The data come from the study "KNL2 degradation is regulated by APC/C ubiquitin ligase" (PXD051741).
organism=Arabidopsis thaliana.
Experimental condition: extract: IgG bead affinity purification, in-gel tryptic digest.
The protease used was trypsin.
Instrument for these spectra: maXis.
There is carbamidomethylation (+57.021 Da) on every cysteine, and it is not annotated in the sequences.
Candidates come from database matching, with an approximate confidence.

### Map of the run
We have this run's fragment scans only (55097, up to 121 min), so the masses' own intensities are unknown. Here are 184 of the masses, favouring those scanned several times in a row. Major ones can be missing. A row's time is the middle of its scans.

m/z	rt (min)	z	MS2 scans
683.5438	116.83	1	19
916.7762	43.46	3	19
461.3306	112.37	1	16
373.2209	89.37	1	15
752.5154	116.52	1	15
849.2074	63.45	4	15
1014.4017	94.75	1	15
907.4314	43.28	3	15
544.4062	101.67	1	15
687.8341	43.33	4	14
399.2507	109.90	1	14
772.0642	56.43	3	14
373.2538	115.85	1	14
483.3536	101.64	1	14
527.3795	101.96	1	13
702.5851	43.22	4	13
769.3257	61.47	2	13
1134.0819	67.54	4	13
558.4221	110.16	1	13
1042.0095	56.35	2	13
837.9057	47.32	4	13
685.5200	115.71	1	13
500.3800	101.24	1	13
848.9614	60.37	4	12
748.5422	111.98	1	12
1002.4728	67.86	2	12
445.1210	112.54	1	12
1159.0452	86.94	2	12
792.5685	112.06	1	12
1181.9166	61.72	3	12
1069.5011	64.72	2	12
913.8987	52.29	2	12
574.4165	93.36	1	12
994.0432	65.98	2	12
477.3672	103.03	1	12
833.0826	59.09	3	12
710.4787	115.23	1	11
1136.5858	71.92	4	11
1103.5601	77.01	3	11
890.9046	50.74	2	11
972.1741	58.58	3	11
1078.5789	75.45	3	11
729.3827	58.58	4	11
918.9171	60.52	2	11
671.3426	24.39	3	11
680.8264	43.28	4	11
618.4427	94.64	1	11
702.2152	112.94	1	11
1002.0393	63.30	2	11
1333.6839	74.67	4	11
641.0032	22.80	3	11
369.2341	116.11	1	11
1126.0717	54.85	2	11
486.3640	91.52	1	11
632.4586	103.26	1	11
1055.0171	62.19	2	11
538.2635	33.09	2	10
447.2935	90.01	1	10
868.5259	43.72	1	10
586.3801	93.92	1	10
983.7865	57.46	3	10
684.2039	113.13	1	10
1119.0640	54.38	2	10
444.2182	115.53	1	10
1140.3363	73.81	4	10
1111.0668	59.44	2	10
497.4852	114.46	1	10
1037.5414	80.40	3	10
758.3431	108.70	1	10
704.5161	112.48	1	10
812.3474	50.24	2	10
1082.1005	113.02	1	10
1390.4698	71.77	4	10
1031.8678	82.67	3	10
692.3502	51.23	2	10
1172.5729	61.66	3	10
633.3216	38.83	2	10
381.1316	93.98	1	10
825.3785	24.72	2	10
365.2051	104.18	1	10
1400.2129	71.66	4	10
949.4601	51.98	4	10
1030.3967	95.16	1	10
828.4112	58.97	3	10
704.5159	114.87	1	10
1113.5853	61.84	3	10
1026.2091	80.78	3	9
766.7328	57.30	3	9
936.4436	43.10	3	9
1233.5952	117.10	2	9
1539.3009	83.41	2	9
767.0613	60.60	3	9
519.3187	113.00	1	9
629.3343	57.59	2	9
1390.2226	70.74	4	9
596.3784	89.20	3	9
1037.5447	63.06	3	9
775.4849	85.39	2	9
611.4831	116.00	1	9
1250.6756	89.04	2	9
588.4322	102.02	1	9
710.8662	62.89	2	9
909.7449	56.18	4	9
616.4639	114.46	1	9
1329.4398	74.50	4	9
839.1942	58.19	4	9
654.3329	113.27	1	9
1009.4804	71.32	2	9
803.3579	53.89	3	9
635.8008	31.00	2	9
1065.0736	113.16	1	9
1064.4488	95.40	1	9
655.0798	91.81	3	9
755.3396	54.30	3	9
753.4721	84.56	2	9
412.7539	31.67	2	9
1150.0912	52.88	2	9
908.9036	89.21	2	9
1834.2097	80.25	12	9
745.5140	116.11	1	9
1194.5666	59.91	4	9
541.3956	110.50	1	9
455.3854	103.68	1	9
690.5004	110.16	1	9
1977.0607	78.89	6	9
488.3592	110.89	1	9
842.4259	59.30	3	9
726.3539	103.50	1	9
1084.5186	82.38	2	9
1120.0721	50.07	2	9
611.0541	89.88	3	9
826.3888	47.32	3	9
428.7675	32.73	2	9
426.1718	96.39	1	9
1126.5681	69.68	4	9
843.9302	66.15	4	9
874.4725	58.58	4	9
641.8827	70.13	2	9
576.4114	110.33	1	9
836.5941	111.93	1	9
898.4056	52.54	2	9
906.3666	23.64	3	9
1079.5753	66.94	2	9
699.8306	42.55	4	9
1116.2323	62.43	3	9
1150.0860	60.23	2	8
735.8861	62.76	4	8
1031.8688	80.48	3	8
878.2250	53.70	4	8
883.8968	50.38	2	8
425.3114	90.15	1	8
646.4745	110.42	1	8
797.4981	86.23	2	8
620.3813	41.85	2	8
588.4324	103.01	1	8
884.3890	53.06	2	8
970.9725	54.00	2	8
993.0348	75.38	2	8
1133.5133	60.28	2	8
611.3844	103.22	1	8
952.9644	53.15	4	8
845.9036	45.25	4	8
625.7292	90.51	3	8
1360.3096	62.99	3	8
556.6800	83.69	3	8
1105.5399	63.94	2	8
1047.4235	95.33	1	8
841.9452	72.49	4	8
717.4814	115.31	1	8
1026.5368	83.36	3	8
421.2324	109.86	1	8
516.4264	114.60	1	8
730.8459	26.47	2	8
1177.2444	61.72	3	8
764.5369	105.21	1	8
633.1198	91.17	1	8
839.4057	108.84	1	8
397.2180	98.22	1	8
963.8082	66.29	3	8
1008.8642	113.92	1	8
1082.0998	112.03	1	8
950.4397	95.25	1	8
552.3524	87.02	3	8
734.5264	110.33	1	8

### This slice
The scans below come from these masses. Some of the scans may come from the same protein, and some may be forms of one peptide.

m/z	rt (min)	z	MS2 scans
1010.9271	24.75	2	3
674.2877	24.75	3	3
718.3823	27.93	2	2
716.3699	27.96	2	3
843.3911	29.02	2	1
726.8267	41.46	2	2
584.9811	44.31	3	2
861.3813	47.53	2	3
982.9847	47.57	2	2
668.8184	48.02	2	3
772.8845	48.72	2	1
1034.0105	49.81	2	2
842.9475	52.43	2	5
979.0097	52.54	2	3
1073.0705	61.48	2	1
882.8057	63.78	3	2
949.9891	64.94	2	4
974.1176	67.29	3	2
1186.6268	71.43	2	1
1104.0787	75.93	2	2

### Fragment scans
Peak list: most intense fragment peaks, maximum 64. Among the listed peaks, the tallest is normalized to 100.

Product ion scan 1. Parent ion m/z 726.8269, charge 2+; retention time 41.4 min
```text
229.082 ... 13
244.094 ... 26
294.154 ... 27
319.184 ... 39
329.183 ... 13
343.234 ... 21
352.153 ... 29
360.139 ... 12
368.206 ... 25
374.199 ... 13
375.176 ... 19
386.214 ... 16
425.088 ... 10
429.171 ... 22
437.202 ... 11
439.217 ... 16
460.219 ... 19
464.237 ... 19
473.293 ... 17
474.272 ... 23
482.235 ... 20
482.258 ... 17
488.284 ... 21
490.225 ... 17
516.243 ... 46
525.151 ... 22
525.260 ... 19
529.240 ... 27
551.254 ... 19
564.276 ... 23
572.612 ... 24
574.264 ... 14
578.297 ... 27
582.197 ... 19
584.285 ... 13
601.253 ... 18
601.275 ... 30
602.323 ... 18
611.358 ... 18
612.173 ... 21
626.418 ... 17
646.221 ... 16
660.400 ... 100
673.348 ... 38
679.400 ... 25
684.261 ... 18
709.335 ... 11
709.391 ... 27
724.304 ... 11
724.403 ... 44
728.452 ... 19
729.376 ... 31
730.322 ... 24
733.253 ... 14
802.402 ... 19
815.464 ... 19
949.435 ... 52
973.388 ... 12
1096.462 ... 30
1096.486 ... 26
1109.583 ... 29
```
Proposed peptide: GDAIM[+15.9949]M[+15.9949]EAENLAR
How sure: high
Runners-up: nothing close
Labelled peaks: 244.094 b3, 602.323 y5, 802.402 y7, 949.435 y8

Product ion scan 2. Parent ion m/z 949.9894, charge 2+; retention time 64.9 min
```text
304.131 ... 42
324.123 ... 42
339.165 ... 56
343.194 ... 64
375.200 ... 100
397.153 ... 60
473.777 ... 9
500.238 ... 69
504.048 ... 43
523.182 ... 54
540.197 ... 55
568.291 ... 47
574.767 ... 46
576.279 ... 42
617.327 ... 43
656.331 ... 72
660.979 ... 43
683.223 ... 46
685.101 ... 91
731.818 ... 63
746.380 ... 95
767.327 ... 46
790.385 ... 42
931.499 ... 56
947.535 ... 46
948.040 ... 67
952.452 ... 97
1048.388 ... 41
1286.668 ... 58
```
Proposed peptide: AEGLEINEIALEELAER
How sure: high
Runners-up: nothing close
Labelled peaks: 375.200 y3, 500.238 b5, 617.327 y5, 746.380 y6, 952.452 b9-NH3, 1286.668 y11

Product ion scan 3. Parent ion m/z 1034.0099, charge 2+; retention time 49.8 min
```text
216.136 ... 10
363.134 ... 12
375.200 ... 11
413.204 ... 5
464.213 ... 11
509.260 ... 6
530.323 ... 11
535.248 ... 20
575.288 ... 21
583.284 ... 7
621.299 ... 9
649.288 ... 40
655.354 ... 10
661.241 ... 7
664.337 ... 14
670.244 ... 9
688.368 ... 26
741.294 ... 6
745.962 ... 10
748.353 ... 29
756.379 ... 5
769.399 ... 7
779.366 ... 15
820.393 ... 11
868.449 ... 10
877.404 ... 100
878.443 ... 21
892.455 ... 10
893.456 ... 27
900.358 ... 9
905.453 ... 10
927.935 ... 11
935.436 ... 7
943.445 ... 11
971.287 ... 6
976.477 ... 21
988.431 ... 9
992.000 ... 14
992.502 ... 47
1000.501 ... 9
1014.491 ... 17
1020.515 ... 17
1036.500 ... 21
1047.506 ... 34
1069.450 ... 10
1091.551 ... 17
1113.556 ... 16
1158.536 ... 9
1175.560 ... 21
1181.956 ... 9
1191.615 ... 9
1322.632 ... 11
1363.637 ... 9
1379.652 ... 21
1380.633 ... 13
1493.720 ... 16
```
Proposed peptide: LVSQM[+15.9949]LGFQAVEVNASDSR
How sure: very high
Runners-up: nothing close
Labelled peaks: 363.134 internal-SQM[+15.9949], 464.213 y4, 535.248 y5, 575.288 b5, 649.288 y6, 688.368 b6, 748.353 y7, 820.393 y15^2+, 877.404 y8, 892.455 b8, 927.935 y17^2+, 976.477 y9, 1020.515 b9, 1047.506 y10, 1091.551 b10, 1158.536 y11-NH3, 1175.560 y11, 1322.632 y12, 1379.652 y13

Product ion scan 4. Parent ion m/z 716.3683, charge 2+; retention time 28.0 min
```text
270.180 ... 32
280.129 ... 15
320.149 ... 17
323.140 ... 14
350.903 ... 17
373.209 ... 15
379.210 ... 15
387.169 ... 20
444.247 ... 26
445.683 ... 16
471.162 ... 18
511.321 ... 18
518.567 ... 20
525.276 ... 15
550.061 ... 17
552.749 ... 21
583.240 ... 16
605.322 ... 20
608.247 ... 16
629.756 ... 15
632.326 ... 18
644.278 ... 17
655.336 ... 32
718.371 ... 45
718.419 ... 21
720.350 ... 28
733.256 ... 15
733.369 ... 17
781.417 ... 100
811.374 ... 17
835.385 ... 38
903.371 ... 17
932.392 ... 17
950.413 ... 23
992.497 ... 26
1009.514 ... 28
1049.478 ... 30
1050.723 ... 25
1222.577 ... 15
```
Proposed peptide: LVGIVDDDGGKESK
How sure: high
Runners-up: nothing close
Labelled peaks: 270.180 b3, 605.322 y6, 720.350 y7, 835.385 y8, 932.392 y9-H2O, 950.413 y9, 1049.478 y10

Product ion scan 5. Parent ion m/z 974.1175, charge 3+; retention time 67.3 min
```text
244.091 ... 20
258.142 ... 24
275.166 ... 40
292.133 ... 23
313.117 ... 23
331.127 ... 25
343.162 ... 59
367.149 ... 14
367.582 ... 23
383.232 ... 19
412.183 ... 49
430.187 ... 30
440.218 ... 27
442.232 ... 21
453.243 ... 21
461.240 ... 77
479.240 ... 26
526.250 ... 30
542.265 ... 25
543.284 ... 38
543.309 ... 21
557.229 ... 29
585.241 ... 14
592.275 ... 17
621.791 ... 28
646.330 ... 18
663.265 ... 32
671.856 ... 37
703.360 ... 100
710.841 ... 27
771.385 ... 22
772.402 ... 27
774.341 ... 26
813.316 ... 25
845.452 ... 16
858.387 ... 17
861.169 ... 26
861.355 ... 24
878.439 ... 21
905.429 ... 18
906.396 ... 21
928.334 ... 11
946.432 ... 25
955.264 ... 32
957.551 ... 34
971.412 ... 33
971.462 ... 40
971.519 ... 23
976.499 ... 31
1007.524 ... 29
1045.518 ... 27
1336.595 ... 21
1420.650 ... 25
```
Proposed peptide: DQSVLTDGDVNNEIDM[+15.9949]LENVEIGEQK
How sure: high
Runners-up: nothing close
Labelled peaks: 244.091 b2, 258.142 y2-NH3, 313.117 b3-H2O, 331.127 b3, 343.162 internal-ENV, 412.183 b4-H2O, 430.187 b4, 461.240 y4, 526.250 b5-NH3, 543.284 b5, 703.360 y6, 710.841 y12^2+, 1045.518 y9, 1420.650 y12

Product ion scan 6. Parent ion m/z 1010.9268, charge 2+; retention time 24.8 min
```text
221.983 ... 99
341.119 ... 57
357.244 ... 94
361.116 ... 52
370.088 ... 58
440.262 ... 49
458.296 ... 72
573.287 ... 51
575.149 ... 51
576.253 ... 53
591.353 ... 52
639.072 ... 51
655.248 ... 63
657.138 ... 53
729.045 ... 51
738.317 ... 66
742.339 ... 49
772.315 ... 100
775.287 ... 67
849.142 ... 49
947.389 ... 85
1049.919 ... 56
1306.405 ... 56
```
Proposed peptide: TVDNDDDDDGEDKETPLK
How sure: low
Runners-up: nothing close
Labelled peaks: 357.244 y3, 458.296 y4, 775.287 b7, 1306.405 b12

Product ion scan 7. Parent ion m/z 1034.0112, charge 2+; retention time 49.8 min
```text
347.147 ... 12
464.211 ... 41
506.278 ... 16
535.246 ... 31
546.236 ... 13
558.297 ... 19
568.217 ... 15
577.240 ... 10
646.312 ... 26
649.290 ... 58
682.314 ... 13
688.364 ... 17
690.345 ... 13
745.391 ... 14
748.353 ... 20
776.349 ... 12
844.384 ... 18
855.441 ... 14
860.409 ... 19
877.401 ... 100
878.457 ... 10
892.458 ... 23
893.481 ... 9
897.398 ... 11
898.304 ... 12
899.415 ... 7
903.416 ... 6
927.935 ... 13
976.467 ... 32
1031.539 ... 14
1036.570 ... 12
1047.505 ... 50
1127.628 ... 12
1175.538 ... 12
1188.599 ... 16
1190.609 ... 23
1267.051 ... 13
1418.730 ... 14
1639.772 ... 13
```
The same precursor as scan 3 and at about the same time. Recurring here: that scan's y4, y5, y6, y7, y8, y9, y10 and y17^2+.
Proposed peptide: LVSQM[+15.9949]LGFQAVEVNASDSR
How sure: very high
Runners-up: nothing close
Labelled peaks: 464.211 y4, 535.246 y5, 649.290 y6, 688.364 b6, 745.391 b7, 748.353 y7, 877.401 y8, 892.458 b8, 927.935 y17^2+, 976.467 y9, 1047.505 y10, 1418.730 b13, 1639.772 y15

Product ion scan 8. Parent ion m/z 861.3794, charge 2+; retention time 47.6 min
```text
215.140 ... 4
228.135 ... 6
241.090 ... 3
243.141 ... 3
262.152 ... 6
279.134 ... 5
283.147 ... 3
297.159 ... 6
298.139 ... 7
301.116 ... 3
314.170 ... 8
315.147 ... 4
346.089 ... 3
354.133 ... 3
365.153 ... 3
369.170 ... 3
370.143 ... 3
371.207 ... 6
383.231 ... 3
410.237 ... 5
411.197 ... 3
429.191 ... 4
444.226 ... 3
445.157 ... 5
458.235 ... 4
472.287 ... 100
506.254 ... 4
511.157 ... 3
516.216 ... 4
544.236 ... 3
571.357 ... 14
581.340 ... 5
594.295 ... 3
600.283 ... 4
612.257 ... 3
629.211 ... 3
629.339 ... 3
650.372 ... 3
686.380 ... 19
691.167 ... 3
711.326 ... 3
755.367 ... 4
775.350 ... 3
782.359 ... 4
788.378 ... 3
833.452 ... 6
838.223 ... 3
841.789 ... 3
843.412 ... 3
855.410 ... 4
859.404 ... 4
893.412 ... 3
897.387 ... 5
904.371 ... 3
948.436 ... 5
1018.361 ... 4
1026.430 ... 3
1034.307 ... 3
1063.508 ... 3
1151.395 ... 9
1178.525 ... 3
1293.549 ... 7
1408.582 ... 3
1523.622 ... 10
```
Proposed peptide: VVDDDDDDFDVPISR
How sure: very high
Runners-up: nothing close
Labelled peaks: 262.152 y2, 314.170 b3, 346.089 internal-DDD, 429.191 b4, 445.157 internal-VDDD, 472.287 y4, 571.357 y5, 686.380 y6, 833.452 y7, 1018.361 b9-H2O, 1063.508 y9, 1151.395 b10, 1178.525 y10, 1293.549 y11, 1408.582 y12, 1523.622 y13

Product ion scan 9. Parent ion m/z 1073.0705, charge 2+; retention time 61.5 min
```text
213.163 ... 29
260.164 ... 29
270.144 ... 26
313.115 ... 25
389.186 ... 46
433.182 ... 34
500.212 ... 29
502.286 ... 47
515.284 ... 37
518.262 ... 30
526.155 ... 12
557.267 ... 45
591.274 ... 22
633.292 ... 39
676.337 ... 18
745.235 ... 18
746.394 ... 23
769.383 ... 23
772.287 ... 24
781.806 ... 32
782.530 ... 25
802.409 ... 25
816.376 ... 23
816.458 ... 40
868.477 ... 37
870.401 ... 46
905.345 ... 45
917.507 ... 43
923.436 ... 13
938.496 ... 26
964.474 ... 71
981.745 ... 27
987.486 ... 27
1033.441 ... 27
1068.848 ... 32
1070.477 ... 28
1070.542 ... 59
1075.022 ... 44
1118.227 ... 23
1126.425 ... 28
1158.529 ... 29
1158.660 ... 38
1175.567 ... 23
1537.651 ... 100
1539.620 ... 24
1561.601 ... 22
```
Proposed peptide: FLEQQNQVLQTKWELLQ
How sure: moderate
Runners-up: nothing close
Labelled peaks: 260.164 y2, 502.286 y4, 518.262 b4, 816.458 y6, 870.401 b7-H2O, 917.507 y7, 987.486 b8, 1158.660 y9

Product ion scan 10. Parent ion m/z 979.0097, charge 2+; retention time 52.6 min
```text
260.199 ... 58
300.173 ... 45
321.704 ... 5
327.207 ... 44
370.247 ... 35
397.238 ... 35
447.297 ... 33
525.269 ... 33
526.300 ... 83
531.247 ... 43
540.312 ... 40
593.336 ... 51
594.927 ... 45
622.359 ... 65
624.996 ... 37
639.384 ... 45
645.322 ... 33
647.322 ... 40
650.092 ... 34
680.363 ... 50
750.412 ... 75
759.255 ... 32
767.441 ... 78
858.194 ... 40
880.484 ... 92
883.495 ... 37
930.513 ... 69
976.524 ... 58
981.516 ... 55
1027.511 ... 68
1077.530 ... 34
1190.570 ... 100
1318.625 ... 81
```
Proposed peptide: LAVNQLQYM[+15.9949]SLSM[+15.9949]SVIK
How sure: very high
Runners-up: nothing close
Labelled peaks: 260.199 y2, 526.300 b5, 593.336 y5, 622.359 b6-NH3, 639.384 b6, 680.363 y6, 750.412 b7-NH3, 767.441 b7, 880.484 y8, 930.513 b8, 1027.511 y9, 1077.530 b9, 1190.570 y10, 1318.625 y11

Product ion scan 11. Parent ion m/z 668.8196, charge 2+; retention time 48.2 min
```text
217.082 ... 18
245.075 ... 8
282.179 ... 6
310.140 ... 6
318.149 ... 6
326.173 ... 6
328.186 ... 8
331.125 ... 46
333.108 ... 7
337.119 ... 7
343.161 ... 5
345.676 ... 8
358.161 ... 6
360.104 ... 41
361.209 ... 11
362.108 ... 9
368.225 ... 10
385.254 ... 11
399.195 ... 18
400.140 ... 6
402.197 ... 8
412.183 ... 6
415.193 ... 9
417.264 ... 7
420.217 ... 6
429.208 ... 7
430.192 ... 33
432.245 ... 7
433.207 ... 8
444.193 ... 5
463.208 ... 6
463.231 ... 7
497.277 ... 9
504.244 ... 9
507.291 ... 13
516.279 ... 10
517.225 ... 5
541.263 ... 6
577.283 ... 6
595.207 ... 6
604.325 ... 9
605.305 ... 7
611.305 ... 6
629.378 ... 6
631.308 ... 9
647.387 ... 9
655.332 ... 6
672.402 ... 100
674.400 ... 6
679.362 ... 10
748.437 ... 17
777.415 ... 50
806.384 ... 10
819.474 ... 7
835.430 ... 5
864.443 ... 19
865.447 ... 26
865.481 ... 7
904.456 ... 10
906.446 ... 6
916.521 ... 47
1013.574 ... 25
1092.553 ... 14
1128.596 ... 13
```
Proposed peptide: DEDISPFTAVDK
How sure: very high
Runners-up: nothing close
Labelled peaks: 217.082 a2, 245.075 b2, 358.161 internal-EDI, 360.104 b3, 361.209 y3, 432.245 y4, 433.207 internal-SPFT, 516.279 internal-PFTAV, 611.305 y11^2+, 631.308 internal-PFTAVD, 777.415 y7, 864.443 y8, 1092.553 y10

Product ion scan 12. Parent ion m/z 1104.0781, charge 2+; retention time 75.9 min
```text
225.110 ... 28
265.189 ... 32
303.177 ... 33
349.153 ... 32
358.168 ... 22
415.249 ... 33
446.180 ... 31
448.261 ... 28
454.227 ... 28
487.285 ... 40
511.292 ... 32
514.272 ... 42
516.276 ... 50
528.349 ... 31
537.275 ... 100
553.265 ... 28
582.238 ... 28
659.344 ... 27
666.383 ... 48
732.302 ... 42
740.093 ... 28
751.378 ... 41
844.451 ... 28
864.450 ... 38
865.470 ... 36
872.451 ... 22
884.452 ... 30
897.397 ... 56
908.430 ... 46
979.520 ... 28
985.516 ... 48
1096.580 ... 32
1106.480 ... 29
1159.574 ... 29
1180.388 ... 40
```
Proposed peptide: TLSLINDDISSAILDVSFQR
How sure: high
Runners-up: nothing close
Labelled peaks: 303.177 y2, 415.249 b4, 528.349 b5, 537.275 y4, 751.378 y6, 864.450 y7, 872.451 b8, 985.516 b9, 1159.574 b11

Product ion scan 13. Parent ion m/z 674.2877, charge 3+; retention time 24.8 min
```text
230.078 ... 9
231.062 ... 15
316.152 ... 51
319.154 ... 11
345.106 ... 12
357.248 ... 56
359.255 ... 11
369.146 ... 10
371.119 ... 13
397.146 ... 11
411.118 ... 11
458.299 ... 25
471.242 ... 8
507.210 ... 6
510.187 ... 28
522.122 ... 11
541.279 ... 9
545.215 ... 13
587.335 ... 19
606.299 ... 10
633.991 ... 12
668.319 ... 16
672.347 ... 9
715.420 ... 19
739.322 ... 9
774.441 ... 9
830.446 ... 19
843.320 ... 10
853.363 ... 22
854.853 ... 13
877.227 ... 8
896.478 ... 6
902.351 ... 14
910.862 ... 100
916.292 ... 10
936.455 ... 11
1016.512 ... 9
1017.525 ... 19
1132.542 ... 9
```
Proposed peptide: TVDNDDDDDGEDKETPLK
How sure: high
Runners-up: nothing close
Labelled peaks: 231.062 internal-DD, 316.152 b3, 357.248 y3, 458.299 y4, 471.242 y8-H2O^2+, 545.215 b5, 587.335 y5, 715.420 y6, 830.446 y7, 853.363 y15^2+, 902.351 y16-NH3^2+, 910.862 y16^2+, 1016.512 y9

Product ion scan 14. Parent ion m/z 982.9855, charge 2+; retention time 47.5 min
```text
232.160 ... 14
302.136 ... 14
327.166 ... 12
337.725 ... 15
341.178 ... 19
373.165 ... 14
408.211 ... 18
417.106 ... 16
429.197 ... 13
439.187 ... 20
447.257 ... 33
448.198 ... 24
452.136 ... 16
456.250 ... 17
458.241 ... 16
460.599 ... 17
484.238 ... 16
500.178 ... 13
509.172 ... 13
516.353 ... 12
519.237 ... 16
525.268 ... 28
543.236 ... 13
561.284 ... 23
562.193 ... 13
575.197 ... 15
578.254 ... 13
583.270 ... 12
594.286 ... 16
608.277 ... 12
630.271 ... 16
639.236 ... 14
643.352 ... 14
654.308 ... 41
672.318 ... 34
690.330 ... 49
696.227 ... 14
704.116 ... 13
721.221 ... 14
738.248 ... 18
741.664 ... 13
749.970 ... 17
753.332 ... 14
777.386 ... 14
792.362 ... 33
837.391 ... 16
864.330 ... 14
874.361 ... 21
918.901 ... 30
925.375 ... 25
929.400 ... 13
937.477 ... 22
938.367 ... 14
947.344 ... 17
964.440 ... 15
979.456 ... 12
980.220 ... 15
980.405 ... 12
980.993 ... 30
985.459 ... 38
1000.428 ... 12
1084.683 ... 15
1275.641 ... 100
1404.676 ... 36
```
Proposed peptide: ASTSTLEPIAQIEESSSSK
How sure: high
Runners-up: nothing close
Labelled peaks: 408.211 y4, 448.198 b5, 561.284 b6, 672.318 b7-H2O, 690.330 b7, 753.332 y7, 1275.641 y12, 1404.676 y13

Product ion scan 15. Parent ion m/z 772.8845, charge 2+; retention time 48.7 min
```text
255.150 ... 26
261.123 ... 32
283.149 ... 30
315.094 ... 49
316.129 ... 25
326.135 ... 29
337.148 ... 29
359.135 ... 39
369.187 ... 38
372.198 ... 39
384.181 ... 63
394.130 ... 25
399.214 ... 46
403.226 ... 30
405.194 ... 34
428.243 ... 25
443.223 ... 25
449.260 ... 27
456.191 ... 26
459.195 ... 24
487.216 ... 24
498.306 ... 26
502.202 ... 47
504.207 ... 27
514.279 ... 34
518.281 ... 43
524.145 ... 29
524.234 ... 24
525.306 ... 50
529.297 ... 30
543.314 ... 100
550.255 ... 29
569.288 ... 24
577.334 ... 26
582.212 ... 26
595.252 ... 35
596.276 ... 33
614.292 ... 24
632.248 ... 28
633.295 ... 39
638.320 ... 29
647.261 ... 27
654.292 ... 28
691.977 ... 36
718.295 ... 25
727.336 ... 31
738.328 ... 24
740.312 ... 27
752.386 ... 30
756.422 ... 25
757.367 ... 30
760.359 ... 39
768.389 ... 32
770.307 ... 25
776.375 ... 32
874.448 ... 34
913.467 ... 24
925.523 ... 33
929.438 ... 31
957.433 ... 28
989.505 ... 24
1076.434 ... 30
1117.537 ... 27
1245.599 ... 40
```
Proposed peptide: WLEQNLQDIEEK
How sure: high
Runners-up: nothing close
Labelled peaks: 405.194 y3, 518.281 y4, 614.292 y10-H2O^2+, 654.292 b5-NH3, 874.448 y7, 1245.599 y10

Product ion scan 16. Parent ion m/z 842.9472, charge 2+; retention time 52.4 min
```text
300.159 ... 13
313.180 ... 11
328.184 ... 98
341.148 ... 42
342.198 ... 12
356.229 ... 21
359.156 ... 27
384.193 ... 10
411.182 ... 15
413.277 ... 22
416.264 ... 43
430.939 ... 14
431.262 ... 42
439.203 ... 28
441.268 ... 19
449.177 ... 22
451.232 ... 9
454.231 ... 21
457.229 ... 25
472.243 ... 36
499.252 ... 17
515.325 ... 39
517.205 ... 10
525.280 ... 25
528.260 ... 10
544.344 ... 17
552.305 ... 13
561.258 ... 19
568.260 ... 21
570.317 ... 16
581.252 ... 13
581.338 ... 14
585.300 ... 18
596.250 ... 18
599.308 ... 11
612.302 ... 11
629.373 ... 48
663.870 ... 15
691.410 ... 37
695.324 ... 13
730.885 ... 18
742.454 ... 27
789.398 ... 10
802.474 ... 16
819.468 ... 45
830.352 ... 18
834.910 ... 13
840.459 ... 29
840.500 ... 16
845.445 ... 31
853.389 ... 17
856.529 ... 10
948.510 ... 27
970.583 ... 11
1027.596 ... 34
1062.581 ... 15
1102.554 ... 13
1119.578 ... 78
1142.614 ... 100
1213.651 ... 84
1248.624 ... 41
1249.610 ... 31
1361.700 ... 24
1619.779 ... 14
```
Proposed peptide: AAESIADGDIINVQIR
How sure: very high
Runners-up: nothing close
Labelled peaks: 341.148 b4-H2O, 359.156 b4, 416.264 y3, 454.231 b5-H2O, 472.243 b5, 515.325 y4, 629.373 y5, 663.870 y12^2+, 742.454 y6, 830.352 b9, 970.583 y8, 1027.596 y9, 1142.614 y10, 1213.651 y11

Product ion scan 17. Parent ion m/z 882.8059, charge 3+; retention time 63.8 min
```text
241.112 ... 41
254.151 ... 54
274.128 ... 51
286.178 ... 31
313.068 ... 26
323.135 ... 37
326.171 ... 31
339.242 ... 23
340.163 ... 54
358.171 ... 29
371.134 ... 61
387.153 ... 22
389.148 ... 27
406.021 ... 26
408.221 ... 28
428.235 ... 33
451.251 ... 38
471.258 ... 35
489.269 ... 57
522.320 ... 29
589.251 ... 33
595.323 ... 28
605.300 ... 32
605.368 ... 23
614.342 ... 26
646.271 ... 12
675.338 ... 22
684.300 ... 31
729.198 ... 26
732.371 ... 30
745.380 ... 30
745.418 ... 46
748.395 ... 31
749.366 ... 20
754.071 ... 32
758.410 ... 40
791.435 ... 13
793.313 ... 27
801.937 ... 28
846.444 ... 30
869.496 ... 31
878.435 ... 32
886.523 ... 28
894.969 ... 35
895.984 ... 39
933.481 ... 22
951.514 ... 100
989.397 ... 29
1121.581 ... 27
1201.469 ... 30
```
Proposed peptide: no peptide assigned

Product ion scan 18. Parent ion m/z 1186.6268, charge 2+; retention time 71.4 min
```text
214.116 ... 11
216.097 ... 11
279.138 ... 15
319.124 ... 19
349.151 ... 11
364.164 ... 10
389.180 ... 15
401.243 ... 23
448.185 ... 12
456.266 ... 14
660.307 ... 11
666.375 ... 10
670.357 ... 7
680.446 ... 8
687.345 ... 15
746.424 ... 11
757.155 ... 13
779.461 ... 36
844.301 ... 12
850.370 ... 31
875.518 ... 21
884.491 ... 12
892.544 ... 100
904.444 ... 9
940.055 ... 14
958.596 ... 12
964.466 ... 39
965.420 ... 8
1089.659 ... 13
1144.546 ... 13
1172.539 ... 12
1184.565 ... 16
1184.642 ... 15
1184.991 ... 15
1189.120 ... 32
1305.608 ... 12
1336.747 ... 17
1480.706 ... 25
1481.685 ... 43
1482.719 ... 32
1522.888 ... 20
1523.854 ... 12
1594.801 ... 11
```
Proposed peptide: NVPELIILPVYSALPSEM[+15.9949]QSR
How sure: high
Runners-up: nothing close
Labelled peaks: 214.116 b2, 666.375 b6, 779.461 b7, 850.370 y7, 875.518 b8-NH3, 892.544 b8, 1480.706 y13, 1522.888 b14

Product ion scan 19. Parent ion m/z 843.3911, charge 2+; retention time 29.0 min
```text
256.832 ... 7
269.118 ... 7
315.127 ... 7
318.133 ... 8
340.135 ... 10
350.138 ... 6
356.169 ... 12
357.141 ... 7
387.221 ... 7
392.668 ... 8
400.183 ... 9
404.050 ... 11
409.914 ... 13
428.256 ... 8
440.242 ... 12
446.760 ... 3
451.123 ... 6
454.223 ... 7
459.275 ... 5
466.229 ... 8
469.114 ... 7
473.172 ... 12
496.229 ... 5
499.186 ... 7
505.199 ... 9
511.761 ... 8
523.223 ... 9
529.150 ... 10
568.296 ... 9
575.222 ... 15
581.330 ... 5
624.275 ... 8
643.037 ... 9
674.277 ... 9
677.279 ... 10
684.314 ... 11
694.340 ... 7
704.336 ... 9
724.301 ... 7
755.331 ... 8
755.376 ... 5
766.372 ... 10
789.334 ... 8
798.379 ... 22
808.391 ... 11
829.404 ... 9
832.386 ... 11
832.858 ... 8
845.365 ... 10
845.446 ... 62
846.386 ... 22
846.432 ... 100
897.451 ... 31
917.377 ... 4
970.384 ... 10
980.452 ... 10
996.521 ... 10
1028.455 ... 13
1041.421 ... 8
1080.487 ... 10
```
Proposed peptide: GSDSVEDVVETQHQR
How sure: high
Runners-up: nothing close
Labelled peaks: 440.242 y3, 568.296 y4, 575.222 b6, 789.334 b8, 798.379 y6, 897.451 y7, 996.521 y8

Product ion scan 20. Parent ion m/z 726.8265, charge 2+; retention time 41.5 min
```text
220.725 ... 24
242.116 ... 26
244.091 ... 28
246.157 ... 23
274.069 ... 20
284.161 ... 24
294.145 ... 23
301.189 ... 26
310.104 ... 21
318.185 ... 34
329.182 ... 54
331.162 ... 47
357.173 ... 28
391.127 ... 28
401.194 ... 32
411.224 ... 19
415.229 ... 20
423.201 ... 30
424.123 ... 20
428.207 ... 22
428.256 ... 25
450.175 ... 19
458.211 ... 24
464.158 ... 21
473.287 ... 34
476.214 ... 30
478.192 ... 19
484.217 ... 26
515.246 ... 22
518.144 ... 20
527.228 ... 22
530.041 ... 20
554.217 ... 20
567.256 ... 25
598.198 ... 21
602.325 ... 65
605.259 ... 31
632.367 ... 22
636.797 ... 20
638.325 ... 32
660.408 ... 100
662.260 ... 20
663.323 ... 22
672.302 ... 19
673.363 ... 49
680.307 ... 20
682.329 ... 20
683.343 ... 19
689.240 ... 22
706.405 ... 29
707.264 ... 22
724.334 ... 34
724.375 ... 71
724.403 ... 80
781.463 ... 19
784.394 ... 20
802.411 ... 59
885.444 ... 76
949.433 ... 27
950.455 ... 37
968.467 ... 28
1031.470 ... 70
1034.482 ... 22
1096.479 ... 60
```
Same precursor as scan 1 and at about the same time. The peaks in common include scan 1's b3, y5, y7 and y8.
Proposed peptide: GDAIM[+15.9949]M[+15.9949]EAENLAR
How sure: very high
Runners-up: nothing close
Labelled peaks: 244.091 b3, 246.157 y2, 329.182 a4, 357.173 b4, 473.287 y4, 602.325 y5, 673.363 y6, 784.394 y7-H2O, 802.411 y7, 885.444 y8-CH4SO, 949.433 y8, 1096.479 y9

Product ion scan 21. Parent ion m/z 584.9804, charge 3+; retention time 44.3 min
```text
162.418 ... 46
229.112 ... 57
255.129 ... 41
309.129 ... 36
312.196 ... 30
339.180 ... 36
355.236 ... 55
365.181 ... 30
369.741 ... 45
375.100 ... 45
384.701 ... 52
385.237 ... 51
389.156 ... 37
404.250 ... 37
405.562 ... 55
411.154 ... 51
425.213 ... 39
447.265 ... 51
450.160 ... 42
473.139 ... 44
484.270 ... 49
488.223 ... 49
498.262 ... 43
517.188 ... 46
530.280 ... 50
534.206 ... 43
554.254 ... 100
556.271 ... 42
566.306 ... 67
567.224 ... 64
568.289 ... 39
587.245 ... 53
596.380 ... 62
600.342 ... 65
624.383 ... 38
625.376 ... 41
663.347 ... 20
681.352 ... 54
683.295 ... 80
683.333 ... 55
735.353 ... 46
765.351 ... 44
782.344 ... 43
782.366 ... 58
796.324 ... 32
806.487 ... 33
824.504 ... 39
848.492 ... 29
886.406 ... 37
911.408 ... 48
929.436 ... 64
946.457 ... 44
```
Proposed peptide: KRPELISFVEESYR
How sure: high
Runners-up: nothing close
Labelled peaks: 425.213 y3, 554.254 y4, 556.271 y9-H2O^2+, 600.342 b10^2+, 624.383 b5, 683.295 y5, 782.366 y6, 806.487 b7-H2O, 824.504 b7, 929.436 y7

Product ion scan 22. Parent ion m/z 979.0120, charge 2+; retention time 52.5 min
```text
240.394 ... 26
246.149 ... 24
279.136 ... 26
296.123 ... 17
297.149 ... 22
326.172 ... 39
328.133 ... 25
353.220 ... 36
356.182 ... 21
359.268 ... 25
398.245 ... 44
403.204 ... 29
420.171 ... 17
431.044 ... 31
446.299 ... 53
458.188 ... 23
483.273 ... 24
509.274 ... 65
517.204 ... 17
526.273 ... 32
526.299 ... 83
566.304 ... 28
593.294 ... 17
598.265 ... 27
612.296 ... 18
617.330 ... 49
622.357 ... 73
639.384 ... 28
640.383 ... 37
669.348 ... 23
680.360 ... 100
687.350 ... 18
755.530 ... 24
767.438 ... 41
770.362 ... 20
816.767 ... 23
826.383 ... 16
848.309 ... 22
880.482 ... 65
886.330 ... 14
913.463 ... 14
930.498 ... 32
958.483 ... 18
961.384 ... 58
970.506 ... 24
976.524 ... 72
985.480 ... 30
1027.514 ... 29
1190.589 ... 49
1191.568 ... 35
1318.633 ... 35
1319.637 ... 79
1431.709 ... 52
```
Same precursor as scan 10 and at about the same time. The peaks in common include scan 10's b6, b7, b8, y6, y8, y9, y10 and y11.
Proposed peptide: LAVNQLQYM[+15.9949]SLSM[+15.9949]SVIK
How sure: very high
Runners-up: nothing close
Labelled peaks: 359.268 y3, 398.245 b4, 446.299 y4, 509.274 b5-NH3, 526.299 b5, 622.357 b6-NH3, 639.384 b6, 680.360 y6, 767.438 b7, 880.482 y8, 913.463 b8-NH3, 930.498 b8, 970.506 p-NH3^2+, 1027.514 y9, 1190.589 y10, 1318.633 y11, 1431.709 y12

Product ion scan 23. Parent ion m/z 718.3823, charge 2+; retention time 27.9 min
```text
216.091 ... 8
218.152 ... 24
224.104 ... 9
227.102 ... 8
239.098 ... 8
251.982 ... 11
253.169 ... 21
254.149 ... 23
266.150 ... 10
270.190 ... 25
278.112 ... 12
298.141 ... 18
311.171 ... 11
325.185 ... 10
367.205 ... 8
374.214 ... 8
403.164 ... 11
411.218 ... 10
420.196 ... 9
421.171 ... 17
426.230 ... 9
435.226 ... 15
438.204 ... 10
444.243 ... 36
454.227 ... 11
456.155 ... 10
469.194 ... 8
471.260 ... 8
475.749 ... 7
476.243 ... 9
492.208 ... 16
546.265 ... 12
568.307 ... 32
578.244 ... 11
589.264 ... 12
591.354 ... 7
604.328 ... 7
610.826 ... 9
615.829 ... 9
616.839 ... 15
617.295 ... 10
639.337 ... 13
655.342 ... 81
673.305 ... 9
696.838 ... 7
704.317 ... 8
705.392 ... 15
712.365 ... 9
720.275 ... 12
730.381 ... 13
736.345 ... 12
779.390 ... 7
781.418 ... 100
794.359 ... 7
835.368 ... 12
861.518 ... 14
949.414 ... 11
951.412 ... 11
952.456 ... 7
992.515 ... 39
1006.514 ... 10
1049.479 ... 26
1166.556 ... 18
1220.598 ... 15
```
Proposed peptide: LRPGEIDPNPEAK
How sure: low
Runners-up: nothing close
Labelled peaks: 218.152 y2, 253.169 b2-NH3, 270.190 b2, 298.141 internal-PEA, 325.185 b6-NH3^2+, 426.230 y4-H2O, 444.243 y4, 655.342 y6, 781.418 b7, 992.515 b9, 1166.556 y11

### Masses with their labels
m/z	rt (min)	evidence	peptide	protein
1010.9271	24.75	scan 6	TVDNDDDDDGEDKETPLK (uncertain)	RFC1, if the peptide is right
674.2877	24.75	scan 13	TVDNDDDDDGEDKETPLK	RFC1
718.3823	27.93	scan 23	LRPGEIDPNPEAK (only a guess)	CDC5, if the peptide is right
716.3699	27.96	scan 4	LVGIVDDDGGKESK	DOT2
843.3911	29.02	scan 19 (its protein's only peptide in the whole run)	GSDSVEDVVETQHQR	SNL2 (rests on one peptide)
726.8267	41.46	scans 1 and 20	GDAIM[+15.9949]M[+15.9949]EAENLAR	CDC5
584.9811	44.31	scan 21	KRPELISFVEESYR	NET2D
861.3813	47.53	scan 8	VVDDDDDDFDVPISR	RFC1
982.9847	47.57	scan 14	ASTSTLEPIAQIEESSSSK	NFXL1
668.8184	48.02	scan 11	DEDISPFTAVDK	RFC1
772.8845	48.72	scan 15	WLEQNLQDIEEK	NET2D
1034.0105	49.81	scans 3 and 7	LVSQM[+15.9949]LGFQAVEVNASDSR	RFC1
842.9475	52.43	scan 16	AAESIADGDIINVQIR	RFC1
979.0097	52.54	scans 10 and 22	LAVNQLQYM[+15.9949]SLSM[+15.9949]SVIK	RFC1
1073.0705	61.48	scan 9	FLEQQNQVLQTKWELLQ (uncertain)	KRT1 of Homo sapiens (or a close relative), a contaminant, if the peptide is right
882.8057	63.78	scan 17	no label	-
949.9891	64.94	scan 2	AEGLEINEIALEELAER	RFC1
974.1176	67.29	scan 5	DQSVLTDGDVNNEIDM[+15.9949]LENVEIGEQK	DOT2
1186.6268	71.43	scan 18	NVPELIILPVYSALPSEM[+15.9949]QSR	At3g26560
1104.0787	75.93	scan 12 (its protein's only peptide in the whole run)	TLSLINDDISSAILDVSFQR	HST1 (rests on one peptide)

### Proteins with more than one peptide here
- Scans 2, 3, 7, 8, 10, 11, 13, 16 and 22: 7 peptides of Replication factor C subunit 1 (RFC1, Q9C587). These scans cover residues 100-114, 137-154, 412-430, 544-560, 567-583, 597-608 and 661-676 of its 956 residues. Scan 6 may belong here too.
- Scans 4 and 5: 2 peptides of SART-1 family protein DOT2 (DOT2, Q9LFE0). These scans cover residues 271-296 and 658-671 of its 820 residues.
- Scans 15 and 21: 2 peptides of Protein NETWORKED 2D (NET2D, F4IJK1). These scans cover residues 25-36 and 61-74 of its 947 residues.